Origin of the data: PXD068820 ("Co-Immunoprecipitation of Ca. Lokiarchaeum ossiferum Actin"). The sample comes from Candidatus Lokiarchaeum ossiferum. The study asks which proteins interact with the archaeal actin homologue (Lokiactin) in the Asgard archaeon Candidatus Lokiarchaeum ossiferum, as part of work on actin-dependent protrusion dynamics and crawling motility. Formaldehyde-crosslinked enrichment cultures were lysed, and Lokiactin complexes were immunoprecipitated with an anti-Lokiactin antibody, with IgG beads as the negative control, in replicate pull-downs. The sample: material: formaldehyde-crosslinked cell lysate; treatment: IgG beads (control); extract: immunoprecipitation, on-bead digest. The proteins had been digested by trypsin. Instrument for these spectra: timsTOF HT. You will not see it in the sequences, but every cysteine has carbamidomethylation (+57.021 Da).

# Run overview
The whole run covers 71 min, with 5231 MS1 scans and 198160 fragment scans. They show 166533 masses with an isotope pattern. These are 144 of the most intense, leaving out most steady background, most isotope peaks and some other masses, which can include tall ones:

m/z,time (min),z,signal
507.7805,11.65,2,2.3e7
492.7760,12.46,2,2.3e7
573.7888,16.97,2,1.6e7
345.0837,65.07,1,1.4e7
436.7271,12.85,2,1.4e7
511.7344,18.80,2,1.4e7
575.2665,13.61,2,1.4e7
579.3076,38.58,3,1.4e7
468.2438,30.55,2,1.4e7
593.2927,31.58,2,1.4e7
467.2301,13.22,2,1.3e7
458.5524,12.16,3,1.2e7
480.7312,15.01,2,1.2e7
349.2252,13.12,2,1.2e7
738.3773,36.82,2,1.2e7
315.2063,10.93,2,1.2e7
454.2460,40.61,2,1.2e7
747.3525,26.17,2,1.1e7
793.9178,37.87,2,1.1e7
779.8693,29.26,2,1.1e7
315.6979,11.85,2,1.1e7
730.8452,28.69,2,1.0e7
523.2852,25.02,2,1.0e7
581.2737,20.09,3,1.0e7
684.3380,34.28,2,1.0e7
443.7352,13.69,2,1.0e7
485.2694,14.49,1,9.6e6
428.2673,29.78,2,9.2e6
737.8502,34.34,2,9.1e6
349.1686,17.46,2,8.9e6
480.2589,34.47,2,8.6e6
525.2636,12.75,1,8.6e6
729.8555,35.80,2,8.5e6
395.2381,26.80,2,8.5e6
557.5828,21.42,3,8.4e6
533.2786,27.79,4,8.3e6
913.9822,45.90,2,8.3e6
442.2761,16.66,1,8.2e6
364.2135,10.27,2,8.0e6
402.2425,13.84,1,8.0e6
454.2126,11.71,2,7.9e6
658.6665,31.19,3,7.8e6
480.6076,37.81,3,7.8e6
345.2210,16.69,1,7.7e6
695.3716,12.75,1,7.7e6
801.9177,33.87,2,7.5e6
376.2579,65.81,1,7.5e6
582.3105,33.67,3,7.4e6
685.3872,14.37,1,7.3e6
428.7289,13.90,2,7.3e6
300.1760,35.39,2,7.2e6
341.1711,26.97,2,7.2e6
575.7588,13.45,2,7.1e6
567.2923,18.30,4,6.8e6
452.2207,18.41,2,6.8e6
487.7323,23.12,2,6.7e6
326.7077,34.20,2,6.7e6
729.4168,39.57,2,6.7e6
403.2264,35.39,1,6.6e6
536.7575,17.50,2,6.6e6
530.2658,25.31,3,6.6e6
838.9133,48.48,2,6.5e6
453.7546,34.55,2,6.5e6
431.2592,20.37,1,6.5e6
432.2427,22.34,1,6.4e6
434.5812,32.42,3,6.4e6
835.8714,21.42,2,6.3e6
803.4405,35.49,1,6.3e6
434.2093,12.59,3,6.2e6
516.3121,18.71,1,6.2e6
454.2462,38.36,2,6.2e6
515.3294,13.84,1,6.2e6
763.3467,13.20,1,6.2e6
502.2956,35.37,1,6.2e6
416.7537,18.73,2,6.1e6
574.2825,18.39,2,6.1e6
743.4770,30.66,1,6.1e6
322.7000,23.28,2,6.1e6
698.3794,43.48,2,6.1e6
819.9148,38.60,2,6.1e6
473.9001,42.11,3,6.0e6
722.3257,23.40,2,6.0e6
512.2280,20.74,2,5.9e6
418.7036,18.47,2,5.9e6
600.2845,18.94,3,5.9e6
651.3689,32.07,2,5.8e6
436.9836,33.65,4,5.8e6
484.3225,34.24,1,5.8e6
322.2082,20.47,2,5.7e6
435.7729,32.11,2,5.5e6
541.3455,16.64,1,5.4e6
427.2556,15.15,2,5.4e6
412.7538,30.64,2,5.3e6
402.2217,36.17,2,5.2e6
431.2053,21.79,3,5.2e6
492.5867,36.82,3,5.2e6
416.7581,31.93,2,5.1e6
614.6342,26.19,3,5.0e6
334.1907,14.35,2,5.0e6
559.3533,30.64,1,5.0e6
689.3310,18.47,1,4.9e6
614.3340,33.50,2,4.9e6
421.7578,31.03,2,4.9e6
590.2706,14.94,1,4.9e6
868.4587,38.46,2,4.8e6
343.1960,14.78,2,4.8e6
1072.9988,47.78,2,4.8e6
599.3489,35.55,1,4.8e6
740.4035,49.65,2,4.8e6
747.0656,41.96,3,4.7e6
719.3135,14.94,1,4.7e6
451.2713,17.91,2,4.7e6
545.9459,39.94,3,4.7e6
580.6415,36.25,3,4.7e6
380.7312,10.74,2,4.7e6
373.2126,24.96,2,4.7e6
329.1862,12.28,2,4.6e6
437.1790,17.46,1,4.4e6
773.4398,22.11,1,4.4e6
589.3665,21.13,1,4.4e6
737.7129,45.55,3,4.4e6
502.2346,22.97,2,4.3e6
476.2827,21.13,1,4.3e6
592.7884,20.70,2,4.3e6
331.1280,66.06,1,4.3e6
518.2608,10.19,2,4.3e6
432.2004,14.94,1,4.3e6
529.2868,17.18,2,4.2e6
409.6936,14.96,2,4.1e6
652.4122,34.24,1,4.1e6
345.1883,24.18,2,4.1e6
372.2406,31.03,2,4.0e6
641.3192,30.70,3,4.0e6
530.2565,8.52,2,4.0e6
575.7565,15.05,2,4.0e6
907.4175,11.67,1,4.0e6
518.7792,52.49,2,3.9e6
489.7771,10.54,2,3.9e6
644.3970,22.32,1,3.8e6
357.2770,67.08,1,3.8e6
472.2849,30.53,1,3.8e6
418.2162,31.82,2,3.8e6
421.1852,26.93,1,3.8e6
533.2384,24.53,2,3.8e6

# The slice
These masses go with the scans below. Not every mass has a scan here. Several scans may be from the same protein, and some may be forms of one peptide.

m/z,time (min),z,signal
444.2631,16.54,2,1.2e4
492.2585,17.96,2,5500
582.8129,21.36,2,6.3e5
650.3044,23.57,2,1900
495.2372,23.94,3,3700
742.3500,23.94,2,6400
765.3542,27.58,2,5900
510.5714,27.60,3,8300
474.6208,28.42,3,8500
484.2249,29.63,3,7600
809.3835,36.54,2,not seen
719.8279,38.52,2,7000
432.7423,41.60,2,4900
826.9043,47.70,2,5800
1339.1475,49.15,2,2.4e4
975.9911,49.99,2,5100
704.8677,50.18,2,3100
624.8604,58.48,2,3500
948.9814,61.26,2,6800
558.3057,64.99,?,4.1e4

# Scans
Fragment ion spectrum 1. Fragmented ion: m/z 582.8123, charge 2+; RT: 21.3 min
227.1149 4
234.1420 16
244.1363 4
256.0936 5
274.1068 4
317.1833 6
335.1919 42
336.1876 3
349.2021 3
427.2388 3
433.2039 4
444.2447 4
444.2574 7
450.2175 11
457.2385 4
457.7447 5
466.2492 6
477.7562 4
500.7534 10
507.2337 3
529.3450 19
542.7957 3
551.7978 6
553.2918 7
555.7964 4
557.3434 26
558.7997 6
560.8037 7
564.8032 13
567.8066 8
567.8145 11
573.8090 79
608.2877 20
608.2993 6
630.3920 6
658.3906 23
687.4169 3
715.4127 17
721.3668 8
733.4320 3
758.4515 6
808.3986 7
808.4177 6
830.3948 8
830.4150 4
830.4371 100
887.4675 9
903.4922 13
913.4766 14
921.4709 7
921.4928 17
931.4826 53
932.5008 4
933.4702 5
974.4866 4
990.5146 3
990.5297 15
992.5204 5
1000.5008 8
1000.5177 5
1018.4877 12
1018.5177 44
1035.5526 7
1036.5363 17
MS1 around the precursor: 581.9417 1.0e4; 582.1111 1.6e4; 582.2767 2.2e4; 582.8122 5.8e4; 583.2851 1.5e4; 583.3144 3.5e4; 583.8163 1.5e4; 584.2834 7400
Interpretation: SRISITGDTSK 75% or something unlisted 25%
Peak labels: 830.44 [b8], 573.81 [precursor-H2O++], 931.48 [b9], 1018.52 [b10], 335.19 [y3], 557.34 [b5], 658.39 [b6], 608.29 [y6], 529.35 [a5], 921.49 [y9], 715.41 [b7], 234.14 [y2], 913.48 [b9-H2O], 903.49 [y9-H2O], 450.22 [y4], 500.75 [b10-H2O++], 1000.50 [b10-H2O], 721.37 [y7], 808.40 [y8], 444.26 [b4], 466.25 [b9++], 317.18 [y3-H2O], 630.39 [a6], 227.11 [b2-NH3], 244.14 [b2], 457.24 [b9-H2O++], 507.23 [y5], 687.42 [a7], 990.51 [a10], 349.20 [b7-H2O++]

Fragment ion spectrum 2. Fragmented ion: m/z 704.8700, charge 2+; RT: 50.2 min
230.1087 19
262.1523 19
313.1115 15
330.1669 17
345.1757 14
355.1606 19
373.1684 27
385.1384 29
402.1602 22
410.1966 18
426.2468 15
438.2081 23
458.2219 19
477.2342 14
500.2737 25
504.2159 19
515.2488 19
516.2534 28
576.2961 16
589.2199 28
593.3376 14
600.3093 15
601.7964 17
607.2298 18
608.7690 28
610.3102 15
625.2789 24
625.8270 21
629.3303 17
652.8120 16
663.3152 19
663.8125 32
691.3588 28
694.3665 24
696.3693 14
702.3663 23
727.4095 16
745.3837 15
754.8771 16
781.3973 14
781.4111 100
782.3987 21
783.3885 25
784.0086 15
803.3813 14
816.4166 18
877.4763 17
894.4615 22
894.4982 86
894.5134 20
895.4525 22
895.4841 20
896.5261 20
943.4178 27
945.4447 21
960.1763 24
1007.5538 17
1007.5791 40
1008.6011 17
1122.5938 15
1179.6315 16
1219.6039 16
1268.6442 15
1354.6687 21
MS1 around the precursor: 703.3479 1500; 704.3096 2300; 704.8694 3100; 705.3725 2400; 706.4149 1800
Interpretation: AASGDIISTFELGK 99%
Protein: FUZ/MON1/HPS1 first Longin domain-containing protein (NEF87_004714, A0ABY6HY22)
Peak labels: 781.41 [y7], 894.50 [y8], 1007.58 [y9], 694.37 [y6], 402.16 [b5], 515.25 [b6], 816.42 [b9], 877.48 [y8-NH3], 576.30 [y5-NH3], 1179.63 [y11], 610.31 [b7-H2O], 1122.59 [y10], 696.37 [precursor-NH3++], 593.34 [y5]

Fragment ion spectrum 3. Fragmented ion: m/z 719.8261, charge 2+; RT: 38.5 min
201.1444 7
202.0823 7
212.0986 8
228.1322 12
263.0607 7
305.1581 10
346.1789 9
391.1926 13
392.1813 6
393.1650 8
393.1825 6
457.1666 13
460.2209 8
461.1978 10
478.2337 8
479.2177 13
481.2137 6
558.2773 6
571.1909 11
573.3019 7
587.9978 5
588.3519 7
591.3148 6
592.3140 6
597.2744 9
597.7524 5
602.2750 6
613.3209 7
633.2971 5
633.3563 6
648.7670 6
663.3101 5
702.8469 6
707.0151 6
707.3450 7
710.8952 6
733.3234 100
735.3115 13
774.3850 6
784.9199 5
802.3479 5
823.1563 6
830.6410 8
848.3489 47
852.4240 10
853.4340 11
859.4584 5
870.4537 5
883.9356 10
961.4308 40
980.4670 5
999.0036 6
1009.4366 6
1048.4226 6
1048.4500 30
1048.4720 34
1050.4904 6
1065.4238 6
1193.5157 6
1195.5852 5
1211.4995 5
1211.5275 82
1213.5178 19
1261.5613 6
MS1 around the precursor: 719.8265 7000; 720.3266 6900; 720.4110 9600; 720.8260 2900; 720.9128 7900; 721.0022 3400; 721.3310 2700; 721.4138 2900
Interpretation: NIYSLDPNEDMK 99%
Protein: Tetratricopeptide repeat protein (NEF87_004616, A0ABY6I0I9)
Peak labels: 733.32 [y6], 1211.53 [y10], 848.35 [y7], 961.43 [y8], 1048.47 [y9], 479.22 [internal YSLD], 391.19 [b3], 228.13 [b2], 461.20 [b4-NH3], 478.23 [b4], 460.22 [b4-H2O], 573.30 [b5-H2O], 481.21 [y8++], 393.18 [y3], 591.31 [b5], 1193.52 [y10-H2O], 597.75 [y10-NH3++]

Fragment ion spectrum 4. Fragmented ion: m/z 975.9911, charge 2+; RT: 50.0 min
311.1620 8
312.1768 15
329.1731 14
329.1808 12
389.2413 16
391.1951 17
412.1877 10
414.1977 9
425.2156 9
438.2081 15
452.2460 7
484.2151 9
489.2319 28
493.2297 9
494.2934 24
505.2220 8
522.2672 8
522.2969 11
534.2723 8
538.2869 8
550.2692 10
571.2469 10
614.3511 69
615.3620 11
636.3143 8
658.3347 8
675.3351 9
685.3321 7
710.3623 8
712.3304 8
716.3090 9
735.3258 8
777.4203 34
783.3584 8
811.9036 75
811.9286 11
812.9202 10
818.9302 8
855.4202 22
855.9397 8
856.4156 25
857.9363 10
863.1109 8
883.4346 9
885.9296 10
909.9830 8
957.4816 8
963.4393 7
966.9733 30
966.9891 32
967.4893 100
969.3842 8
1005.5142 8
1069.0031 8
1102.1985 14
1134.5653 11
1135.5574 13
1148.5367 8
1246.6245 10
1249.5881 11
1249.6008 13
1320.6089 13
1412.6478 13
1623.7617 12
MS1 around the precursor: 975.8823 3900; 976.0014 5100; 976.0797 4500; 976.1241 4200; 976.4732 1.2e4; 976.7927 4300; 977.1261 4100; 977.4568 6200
Interpretation: QISPLYDEDIYPQLEK 99%
Protein: HEAT repeat domain-containing protein (NEF87_002451, A0ABY6HRN5)
Peak labels: 967.49 [precursor-NH3++], 811.90 [y13++], 614.35 [y5], 777.42 [y6], 966.99 [precursor-H2O++], 489.23 [internal PLYD], 855.42 [y14++], 389.24 [y3], 1412.65 [y11], 1320.61 [b11-NH3], 1249.60 [y10], 329.18 [b3], 522.30 [b5-NH3], 1134.57 [y9], 1005.51 [y8]

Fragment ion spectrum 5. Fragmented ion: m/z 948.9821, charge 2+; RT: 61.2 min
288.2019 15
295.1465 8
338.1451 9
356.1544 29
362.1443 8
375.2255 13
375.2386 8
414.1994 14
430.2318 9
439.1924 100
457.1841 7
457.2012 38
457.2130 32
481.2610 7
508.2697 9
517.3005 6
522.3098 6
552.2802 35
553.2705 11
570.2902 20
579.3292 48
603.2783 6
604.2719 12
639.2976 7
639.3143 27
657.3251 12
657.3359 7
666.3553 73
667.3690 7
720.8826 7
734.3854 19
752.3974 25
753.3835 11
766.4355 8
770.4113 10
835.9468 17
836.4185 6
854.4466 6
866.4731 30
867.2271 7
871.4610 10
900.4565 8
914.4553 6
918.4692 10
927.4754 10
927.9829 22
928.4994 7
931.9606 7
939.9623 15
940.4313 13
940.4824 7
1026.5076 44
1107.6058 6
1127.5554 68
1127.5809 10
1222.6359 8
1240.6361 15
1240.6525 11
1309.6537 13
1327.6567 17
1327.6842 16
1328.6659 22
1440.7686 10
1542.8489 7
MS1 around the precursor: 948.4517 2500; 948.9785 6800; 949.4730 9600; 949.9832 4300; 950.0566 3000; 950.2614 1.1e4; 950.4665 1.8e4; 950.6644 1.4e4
Interpretation: DINGGSILNINFSQNYK 40% or DINGGISLNINFSQNYK 30% or something unlisted 30%
Two adjacent residues could be the other way round.
Protein: DUF998 domain-containing protein (NEF87_004529, A0ABY6I0A4), if the peptide is right
Peak labels for the leading candidate: 439.19 [b5-H2O], 1127.56 [y9], 457.20 [b5], 552.28 [y4], 639.31 [y5], 752.40 [b8-H2O], 1328.67 [b13-NH3], 1327.66 [b13-H2O], 1240.64 [y10], 657.33 [b7], 753.38 [b8-NH3], 770.41 [b8], 1440.77 [y12], 1222.64 [y10-H2O], 720.88 [y12++], 940.48 [precursor-NH3++]

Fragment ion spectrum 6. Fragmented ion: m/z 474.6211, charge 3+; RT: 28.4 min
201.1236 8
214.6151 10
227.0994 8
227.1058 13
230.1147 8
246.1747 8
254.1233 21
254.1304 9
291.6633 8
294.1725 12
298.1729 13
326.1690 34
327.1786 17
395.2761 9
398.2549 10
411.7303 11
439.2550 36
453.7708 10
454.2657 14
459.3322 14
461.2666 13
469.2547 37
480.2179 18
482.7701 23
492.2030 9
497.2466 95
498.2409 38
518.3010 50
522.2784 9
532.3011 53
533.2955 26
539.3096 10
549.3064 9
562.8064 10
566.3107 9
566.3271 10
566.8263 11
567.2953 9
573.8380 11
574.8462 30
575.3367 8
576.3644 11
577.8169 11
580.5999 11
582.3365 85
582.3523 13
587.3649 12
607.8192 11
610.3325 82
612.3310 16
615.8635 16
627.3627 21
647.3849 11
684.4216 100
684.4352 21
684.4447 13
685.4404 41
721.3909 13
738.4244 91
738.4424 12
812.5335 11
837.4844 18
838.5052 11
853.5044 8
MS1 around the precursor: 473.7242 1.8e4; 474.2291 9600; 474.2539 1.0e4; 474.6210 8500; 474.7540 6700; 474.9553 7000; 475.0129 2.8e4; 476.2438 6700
Interpretation: NRPEIKPEVIVK 99%
Protein: HEAT repeat domain-containing protein (NEF87_002451, A0ABY6HRN5)
Peak labels: 497.25 [b4], 738.42 [b6], 582.34 [a5], 610.33 [b5], 532.30 [b9++], 469.25 [a4], 439.26 [internal PEVI], 482.77 [b8++], 254.12 [b2-NH3], 684.44 [y6], 480.22 [b4-NH3], 454.27 [internal KPEV], 721.39 [b6-NH3], 587.36 [y5], 576.36 [y10++], 812.53 [y7], 398.25 [y7-NH3++]

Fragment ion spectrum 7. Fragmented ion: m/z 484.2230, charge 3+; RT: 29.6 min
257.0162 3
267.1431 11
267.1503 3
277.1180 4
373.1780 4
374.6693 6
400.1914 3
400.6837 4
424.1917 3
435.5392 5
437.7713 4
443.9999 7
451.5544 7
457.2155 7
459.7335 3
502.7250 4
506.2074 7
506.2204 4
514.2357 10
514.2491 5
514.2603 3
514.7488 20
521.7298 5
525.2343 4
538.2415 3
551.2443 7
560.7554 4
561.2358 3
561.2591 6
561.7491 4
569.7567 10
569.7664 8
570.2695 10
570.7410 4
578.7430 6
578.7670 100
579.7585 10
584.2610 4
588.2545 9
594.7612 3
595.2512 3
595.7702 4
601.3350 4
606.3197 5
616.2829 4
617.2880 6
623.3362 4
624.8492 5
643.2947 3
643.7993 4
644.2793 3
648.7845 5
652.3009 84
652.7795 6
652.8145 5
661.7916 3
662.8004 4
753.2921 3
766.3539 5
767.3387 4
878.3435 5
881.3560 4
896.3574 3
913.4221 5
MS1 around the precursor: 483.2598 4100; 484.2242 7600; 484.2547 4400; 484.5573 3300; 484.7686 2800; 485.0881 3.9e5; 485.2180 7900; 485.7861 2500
Interpretation: FFELDRHDEDK 95%
Protein: HEAT repeat domain-containing protein (NEF87_002451, A0ABY6HRN5)
Peak labels: 578.77 [y9++], 652.30 [b5], 569.76 [y9-H2O++], 506.21 [y4], 652.78 [b10++], 514.25 [y8++], 373.18 [y3-H2O], 643.80 [y10-H2O++ M+1], 277.12 [internal FE], 267.15 [a2], 400.19 [y6++], 643.29 [y10-H2O++], 424.19 [b3], 538.24 [internal RHDE], 644.28 [b10-NH3++]

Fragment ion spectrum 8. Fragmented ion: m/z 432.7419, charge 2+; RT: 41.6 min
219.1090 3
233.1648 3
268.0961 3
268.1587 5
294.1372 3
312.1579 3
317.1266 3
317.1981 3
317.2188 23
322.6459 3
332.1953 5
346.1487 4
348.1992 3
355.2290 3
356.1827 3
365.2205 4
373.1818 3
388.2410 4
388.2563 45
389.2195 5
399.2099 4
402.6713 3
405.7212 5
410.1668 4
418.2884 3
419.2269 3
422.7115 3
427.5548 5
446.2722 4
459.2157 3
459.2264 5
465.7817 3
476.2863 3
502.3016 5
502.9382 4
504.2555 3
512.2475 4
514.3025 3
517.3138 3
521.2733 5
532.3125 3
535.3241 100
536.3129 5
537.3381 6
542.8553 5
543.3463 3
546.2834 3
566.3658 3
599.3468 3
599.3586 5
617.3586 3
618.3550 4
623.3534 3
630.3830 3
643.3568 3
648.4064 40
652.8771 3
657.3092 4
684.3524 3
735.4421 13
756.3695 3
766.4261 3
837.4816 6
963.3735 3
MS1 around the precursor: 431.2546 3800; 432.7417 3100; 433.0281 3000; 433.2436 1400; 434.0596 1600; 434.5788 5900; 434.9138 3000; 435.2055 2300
Interpretation: ESIFALGK 95%
Protein: HEAT repeat domain-containing protein (NEF87_002451, A0ABY6HRN5)
Peak labels: 535.32 [y5], 388.26 [y4], 648.41 [y6], 317.22 [y3], 735.44 [y7], 459.23 [b4-H2O], 389.22 [internal FALG], 332.20 [internal IFA], 312.16 [b3-H2O], 419.23 [internal SIFA]

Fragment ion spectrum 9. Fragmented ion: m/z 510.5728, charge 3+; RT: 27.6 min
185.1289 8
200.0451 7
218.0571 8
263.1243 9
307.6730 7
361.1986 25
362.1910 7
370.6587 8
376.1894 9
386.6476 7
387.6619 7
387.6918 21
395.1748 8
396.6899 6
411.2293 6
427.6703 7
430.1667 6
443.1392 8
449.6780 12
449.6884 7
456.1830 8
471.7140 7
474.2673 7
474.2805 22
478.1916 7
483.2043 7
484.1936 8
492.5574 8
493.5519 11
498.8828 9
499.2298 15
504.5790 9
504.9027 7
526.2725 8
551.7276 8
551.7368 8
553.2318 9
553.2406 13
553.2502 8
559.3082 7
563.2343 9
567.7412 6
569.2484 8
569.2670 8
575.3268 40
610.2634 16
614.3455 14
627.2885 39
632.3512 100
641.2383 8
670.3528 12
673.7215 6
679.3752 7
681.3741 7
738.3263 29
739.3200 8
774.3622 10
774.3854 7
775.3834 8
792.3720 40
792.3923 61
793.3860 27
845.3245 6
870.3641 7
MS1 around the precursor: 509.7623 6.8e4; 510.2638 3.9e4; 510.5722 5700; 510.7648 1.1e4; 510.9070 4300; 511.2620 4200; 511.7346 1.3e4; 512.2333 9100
Interpretation: KYTCGQCGTIWR 99%
Protein: Uncharacterized protein (NEF87_004098, A0ABY6HWA7)
Peak labels: 632.35 [y5], 792.37 [y6], 575.33 [y4], 738.33 [b6], 361.20 [y2], 474.28 [y3], 387.69 [y6-H2O++], 610.26 [b5], 614.35 [y5-H2O], 553.24 [b4], 449.68 [b7++], 774.36 [y6-H2O], 376.19 [b3-NH3], 218.06 [internal CG], 569.25 [y9++], 307.67 [y5-H2O++], 504.90 [precursor-NH3+++], 478.19 [b8++], 396.69 [y6++]

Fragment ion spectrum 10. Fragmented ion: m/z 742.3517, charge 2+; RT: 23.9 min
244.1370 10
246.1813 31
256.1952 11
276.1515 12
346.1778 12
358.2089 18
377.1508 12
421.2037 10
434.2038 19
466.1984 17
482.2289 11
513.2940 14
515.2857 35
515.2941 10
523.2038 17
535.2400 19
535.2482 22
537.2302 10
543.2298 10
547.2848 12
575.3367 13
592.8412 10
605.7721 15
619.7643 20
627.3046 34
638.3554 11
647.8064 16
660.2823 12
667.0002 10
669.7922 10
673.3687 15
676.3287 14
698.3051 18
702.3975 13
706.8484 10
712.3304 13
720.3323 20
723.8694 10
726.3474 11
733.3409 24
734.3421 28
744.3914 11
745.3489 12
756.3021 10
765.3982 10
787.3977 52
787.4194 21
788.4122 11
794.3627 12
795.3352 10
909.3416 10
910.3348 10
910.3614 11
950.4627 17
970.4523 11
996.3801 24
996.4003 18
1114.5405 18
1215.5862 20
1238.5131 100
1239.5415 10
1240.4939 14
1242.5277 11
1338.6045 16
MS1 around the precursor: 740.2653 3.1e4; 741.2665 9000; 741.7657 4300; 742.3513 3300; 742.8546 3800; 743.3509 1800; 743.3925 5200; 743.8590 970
Interpretation: TEYERDDSIEVK 90%
Protein: Tetratricopeptide repeat protein (NEF87_004616, A0ABY6I0I9)
Peak labels: 1238.51 [b10], 787.40 [y7-H2O], 627.30 [y10++], 246.18 [y2], 733.34 [precursor-H2O++], 619.76 [b10++], 996.40 [b8], 523.20 [b4], 575.34 [y5], 660.28 [b11-H2O++], 909.34 [b7]

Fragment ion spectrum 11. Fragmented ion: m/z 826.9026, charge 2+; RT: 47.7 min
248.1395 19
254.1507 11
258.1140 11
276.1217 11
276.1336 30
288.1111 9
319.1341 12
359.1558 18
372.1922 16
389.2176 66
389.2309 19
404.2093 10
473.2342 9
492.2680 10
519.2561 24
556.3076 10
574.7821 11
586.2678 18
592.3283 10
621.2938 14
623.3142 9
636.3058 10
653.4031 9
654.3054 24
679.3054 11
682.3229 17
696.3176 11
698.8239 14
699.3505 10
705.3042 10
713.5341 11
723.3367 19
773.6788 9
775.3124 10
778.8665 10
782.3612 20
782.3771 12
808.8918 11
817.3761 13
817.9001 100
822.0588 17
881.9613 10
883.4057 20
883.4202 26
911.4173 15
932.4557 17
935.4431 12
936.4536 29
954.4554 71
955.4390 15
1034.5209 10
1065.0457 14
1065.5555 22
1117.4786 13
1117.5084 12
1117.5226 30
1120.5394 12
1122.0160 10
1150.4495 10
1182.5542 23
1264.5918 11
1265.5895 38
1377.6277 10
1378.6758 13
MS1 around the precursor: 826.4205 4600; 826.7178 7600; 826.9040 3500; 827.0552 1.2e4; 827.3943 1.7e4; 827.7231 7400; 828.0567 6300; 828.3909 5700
Interpretation: QFIFYATQYTADGK 99%
Protein: HEAT repeat domain-containing protein (NEF87_002451, A0ABY6HRN5)
Peak labels: 817.90 [precursor-H2O++], 954.46 [y9], 389.22 [b3], 276.13 [b2], 1117.52 [y10], 936.45 [y9-H2O], 883.42 [y8], 654.31 [y6], 519.26 [b4-NH3], 782.36 [y7], 248.14 [a2], 682.32 [b5-NH3], 372.19 [b3-NH3], 1264.59 [y11], 699.35 [b5], 636.31 [y6-H2O], 473.23 [y5-H2O]

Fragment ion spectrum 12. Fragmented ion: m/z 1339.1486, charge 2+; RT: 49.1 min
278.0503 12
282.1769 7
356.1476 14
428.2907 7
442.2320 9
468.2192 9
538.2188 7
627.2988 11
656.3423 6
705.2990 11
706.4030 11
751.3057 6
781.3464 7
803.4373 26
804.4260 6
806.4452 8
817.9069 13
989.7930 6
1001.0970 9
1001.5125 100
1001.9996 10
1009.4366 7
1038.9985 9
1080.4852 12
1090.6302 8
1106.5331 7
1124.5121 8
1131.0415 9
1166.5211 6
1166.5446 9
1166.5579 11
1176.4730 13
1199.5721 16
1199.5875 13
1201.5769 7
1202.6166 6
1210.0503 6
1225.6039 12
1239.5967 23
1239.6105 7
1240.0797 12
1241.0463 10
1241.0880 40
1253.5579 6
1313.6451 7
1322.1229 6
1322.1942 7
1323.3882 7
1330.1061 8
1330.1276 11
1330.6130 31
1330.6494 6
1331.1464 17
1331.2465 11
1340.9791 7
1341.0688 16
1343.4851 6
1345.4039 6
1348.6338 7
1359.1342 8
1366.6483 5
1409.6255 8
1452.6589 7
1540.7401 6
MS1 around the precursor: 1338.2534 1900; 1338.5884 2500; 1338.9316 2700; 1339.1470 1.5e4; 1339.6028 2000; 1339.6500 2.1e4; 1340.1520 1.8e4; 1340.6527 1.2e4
Interpretation: not identified

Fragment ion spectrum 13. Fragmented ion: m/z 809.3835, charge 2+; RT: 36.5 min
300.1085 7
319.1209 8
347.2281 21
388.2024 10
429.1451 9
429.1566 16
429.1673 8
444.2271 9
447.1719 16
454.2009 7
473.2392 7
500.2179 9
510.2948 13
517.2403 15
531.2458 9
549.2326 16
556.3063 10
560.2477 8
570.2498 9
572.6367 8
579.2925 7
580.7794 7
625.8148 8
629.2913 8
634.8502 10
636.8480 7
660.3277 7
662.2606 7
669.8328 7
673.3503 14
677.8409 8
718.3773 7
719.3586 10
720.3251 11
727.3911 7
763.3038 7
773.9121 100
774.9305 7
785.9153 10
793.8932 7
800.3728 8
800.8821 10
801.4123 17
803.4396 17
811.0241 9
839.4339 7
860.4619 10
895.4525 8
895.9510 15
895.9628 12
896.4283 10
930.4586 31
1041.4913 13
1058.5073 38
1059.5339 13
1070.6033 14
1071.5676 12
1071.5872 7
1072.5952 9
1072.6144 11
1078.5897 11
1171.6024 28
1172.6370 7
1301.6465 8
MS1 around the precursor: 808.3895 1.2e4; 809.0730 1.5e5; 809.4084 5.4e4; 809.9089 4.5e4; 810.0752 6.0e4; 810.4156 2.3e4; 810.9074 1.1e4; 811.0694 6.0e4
Interpretation: DTTEIQEQYYLSK 99%
Protein: HEAT repeat domain-containing protein (NEF87_002451, A0ABY6HRN5)
Peak labels: 1058.51 [y8], 930.46 [y7], 1171.60 [y9], 347.23 [y3], 801.41 [y6], 429.16 [b4-H2O], 549.23 [internal QEQY], 447.17 [b4], 673.35 [y5], 1041.49 [y8-NH3], 510.29 [y4], 800.88 [precursor-NH3++], 800.37 [precursor-H2O++], 560.25 [b5]

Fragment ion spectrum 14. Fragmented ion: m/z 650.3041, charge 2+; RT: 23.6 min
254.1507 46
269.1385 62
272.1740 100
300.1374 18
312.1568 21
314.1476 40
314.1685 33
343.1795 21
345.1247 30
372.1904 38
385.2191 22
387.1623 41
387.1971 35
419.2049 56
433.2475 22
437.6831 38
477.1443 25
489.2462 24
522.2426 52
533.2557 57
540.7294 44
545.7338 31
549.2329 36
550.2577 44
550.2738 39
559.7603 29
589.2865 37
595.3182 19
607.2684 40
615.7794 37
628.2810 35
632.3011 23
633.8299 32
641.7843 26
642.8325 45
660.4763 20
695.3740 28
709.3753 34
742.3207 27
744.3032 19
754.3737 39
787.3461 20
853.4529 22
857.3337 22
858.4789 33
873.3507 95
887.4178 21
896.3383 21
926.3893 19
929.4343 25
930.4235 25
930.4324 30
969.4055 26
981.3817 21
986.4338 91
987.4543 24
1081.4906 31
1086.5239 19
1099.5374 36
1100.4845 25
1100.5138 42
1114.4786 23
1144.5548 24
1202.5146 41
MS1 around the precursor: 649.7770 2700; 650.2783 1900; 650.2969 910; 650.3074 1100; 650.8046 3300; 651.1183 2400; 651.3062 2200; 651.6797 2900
Interpretation: AEILMDNDNHK 99%
Protein: Tetratricopeptide repeat protein (NEF87_004616, A0ABY6I0I9)
Peak labels: 873.35 [y7], 986.43 [y8], 550.26 [y9++], 314.15 [y5++], 1099.54 [y9], 314.17 [b3], 1081.49 [y9-H2O], 742.32 [y6], 641.78 [precursor-NH3++], 969.41 [y8-NH3]

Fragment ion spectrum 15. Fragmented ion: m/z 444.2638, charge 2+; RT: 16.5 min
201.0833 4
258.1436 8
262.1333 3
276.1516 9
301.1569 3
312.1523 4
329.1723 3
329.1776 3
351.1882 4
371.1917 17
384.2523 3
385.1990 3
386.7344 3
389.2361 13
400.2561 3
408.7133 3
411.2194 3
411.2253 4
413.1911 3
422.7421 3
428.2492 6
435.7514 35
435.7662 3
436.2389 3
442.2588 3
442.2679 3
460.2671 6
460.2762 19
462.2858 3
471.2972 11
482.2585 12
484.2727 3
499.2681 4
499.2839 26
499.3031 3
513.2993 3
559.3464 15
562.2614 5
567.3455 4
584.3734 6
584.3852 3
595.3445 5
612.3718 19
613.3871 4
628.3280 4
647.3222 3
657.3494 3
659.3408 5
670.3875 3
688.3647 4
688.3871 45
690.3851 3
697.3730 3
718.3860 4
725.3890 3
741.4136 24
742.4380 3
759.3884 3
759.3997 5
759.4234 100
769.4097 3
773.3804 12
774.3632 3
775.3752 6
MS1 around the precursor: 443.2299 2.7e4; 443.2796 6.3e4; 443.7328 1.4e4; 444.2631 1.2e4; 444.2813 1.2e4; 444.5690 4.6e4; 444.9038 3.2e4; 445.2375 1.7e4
Interpretation: KAEVALEK 99%
Protein: Tetratricopeptide repeat protein (NEF87_004616, A0ABY6I0I9)
Peak labels: 759.42 [y7], 688.39 [y6], 435.75 [precursor-NH3++], 499.28 [b5], 741.41 [b7], 612.37 [b6], 460.28 [y4], 371.19 [internal AEVA], 559.35 [y5], 389.24 [y3], 482.26 [b5-NH3], 276.15 [y2], 258.14 [y2-H2O], 584.37 [a6], 428.25 [b4], 595.34 [b6-NH3], 312.15 [b3-NH3], 411.23 [b4-NH3], 400.26 [a4], 442.27 [y4-H2O], 329.18 [b3]

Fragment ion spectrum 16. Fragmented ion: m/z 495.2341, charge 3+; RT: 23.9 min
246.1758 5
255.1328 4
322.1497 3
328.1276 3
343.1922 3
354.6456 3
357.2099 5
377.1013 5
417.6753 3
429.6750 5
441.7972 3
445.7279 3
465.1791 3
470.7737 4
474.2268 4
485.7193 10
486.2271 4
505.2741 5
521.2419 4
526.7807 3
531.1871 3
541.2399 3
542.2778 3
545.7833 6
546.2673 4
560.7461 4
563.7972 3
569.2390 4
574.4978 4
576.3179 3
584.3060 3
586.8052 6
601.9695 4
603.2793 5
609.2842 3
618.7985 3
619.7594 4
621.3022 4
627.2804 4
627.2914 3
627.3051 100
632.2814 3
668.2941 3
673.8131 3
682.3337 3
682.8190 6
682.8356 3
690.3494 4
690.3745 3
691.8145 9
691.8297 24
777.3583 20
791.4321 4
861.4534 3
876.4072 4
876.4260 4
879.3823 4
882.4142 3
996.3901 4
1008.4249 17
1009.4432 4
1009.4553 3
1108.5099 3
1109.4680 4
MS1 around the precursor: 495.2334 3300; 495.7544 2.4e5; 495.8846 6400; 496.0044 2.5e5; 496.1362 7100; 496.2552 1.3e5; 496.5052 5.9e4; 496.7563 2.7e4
Same neutral mass as scan 10, in a different charge state and at about the same time. Shared peaks include that scan's b8, b10++ and y10++.
Interpretation: TEYERDDSIEVK 99%
Protein: Tetratricopeptide repeat protein (NEF87_004616, A0ABY6I0I9)
Peak labels: 627.31 [y10++], 691.83 [y11++], 545.78 [y9++], 682.82 [y11-H2O++], 357.21 [y3-H2O], 619.76 [b10++], 1109.47 [b9], 996.39 [b8], 618.80 [y10-NH3++], 690.37 [y6]

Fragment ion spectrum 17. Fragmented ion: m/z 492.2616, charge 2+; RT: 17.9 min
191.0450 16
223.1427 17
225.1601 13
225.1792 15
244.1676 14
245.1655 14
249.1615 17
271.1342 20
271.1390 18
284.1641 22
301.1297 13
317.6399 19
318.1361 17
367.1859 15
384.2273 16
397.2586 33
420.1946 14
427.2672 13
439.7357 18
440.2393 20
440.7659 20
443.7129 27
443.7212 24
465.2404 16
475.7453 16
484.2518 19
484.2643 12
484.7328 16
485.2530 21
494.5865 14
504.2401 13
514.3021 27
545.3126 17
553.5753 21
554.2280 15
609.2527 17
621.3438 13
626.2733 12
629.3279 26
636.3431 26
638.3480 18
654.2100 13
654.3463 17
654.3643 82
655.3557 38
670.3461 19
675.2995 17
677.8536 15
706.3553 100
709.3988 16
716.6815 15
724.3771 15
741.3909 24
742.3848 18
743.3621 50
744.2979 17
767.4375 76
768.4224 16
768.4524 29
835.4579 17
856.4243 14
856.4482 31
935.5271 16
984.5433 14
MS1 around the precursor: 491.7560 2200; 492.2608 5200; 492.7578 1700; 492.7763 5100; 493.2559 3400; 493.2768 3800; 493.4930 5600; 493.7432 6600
Interpretation: SEIEQIHK 90%
Protein: Protease HtpX (NEF87_003593, A0ABY6HUX0)
Peak labels: 654.36 [y5], 767.44 [y6], 397.26 [y3], 636.34 [y5-H2O], 440.24 [y7-NH3++], 439.74 [y7-H2O++], 384.23 [y6++]
Apparently also in the isolation window: KLNDAQAPK (2+), giving 244.17 [y2], 514.30 [y5], 629.33 [y6], 741.39 [b7], 856.45 [y8]

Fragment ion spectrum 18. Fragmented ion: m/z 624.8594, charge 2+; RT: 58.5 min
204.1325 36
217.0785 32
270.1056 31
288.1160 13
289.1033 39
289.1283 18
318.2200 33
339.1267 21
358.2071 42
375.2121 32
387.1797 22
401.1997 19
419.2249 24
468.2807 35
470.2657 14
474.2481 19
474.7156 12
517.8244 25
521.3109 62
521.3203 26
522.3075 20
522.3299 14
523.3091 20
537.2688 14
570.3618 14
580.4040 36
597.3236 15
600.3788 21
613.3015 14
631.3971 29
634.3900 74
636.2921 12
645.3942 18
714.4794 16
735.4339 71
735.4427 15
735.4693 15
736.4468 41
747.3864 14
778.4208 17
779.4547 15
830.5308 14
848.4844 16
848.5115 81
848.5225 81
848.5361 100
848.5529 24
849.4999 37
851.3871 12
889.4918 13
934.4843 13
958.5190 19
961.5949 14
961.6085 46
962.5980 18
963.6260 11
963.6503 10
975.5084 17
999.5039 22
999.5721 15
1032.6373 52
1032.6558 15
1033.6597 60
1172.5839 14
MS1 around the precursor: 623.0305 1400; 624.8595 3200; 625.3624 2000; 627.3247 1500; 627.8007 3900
Interpretation: SEAILTLGFLGK 99%
Protein: HEAT repeat domain-containing protein (NEF87_002451, A0ABY6HRN5)
Peak labels: 848.52 [y8], 634.39 [y6], 521.31 [y5], 1032.64 [y10], 961.61 [y9], 204.13 [y2], 217.08 [b2], 270.11 [b3-H2O], 419.22 [internal TLGF], 401.20 [b4], 735.44 [y7], 597.32 [b6-H2O], 288.12 [b3]

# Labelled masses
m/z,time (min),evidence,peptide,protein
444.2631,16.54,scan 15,KAEVALEK,Tetratricopeptide repeat protein (A0ABY6I0I9)
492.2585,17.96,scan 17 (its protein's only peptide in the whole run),SEIEQIHK,Protease HtpX (A0ABY6HUX0) (rests on one peptide)
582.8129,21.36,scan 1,SRISITGDTSK (uncertain),-
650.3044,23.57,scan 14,AEILMDNDNHK,Tetratricopeptide repeat protein (A0ABY6I0I9)
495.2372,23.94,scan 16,TEYERDDSIEVK,Tetratricopeptide repeat protein (A0ABY6I0I9)
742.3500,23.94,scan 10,TEYERDDSIEVK,Tetratricopeptide repeat protein (A0ABY6I0I9)
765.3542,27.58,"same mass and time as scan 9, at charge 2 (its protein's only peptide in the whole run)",KYTCGQCGTIWR,Uncharacterized protein (A0ABY6HWA7) (rests on one peptide)
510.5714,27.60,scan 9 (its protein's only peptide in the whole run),KYTCGQCGTIWR,Uncharacterized protein (A0ABY6HWA7) (rests on one peptide)
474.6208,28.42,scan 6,NRPEIKPEVIVK,HEAT repeat domain-containing protein (A0ABY6HRN5)
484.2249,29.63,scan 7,FFELDRHDEDK,HEAT repeat domain-containing protein (A0ABY6HRN5)
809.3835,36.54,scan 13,DTTEIQEQYYLSK,HEAT repeat domain-containing protein (A0ABY6HRN5)
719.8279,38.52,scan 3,NIYSLDPNEDMK,Tetratricopeptide repeat protein (A0ABY6I0I9)
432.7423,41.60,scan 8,ESIFALGK,HEAT repeat domain-containing protein (A0ABY6HRN5)
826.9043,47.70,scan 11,QFIFYATQYTADGK,HEAT repeat domain-containing protein (A0ABY6HRN5)
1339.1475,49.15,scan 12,unassigned,-
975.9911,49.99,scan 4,QISPLYDEDIYPQLEK,HEAT repeat domain-containing protein (A0ABY6HRN5)
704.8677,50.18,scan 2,AASGDIISTFELGK,FUZ/MON1/HPS1 first Longin domain-containing protein (A0ABY6HY22)
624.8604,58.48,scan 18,SEAILTLGFLGK,HEAT repeat domain-containing protein (A0ABY6HRN5)
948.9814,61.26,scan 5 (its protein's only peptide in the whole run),DINGGSILNINFSQNYK (only a guess),"DUF998 domain-containing protein (A0ABY6I0A4), if the peptide is right (rests on one peptide)"
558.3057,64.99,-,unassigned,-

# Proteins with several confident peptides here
- Scans 3, 10, 14, 15 and 16: 4 peptides of Tetratricopeptide repeat protein (NEF87_004616, A0ABY6I0I9). These scans cover residues 10-28, 218-229 and 388-399 of its 441 residues.
- Scans 4, 6, 7, 8, 11, 13 and 18: 7 peptides of HEAT repeat domain-containing protein (NEF87_002451, A0ABY6HRN5). These scans cover residues 480-492, 774-789, 836-859, 871-878, 895-905 and 1089-1102 of its 1193 residues.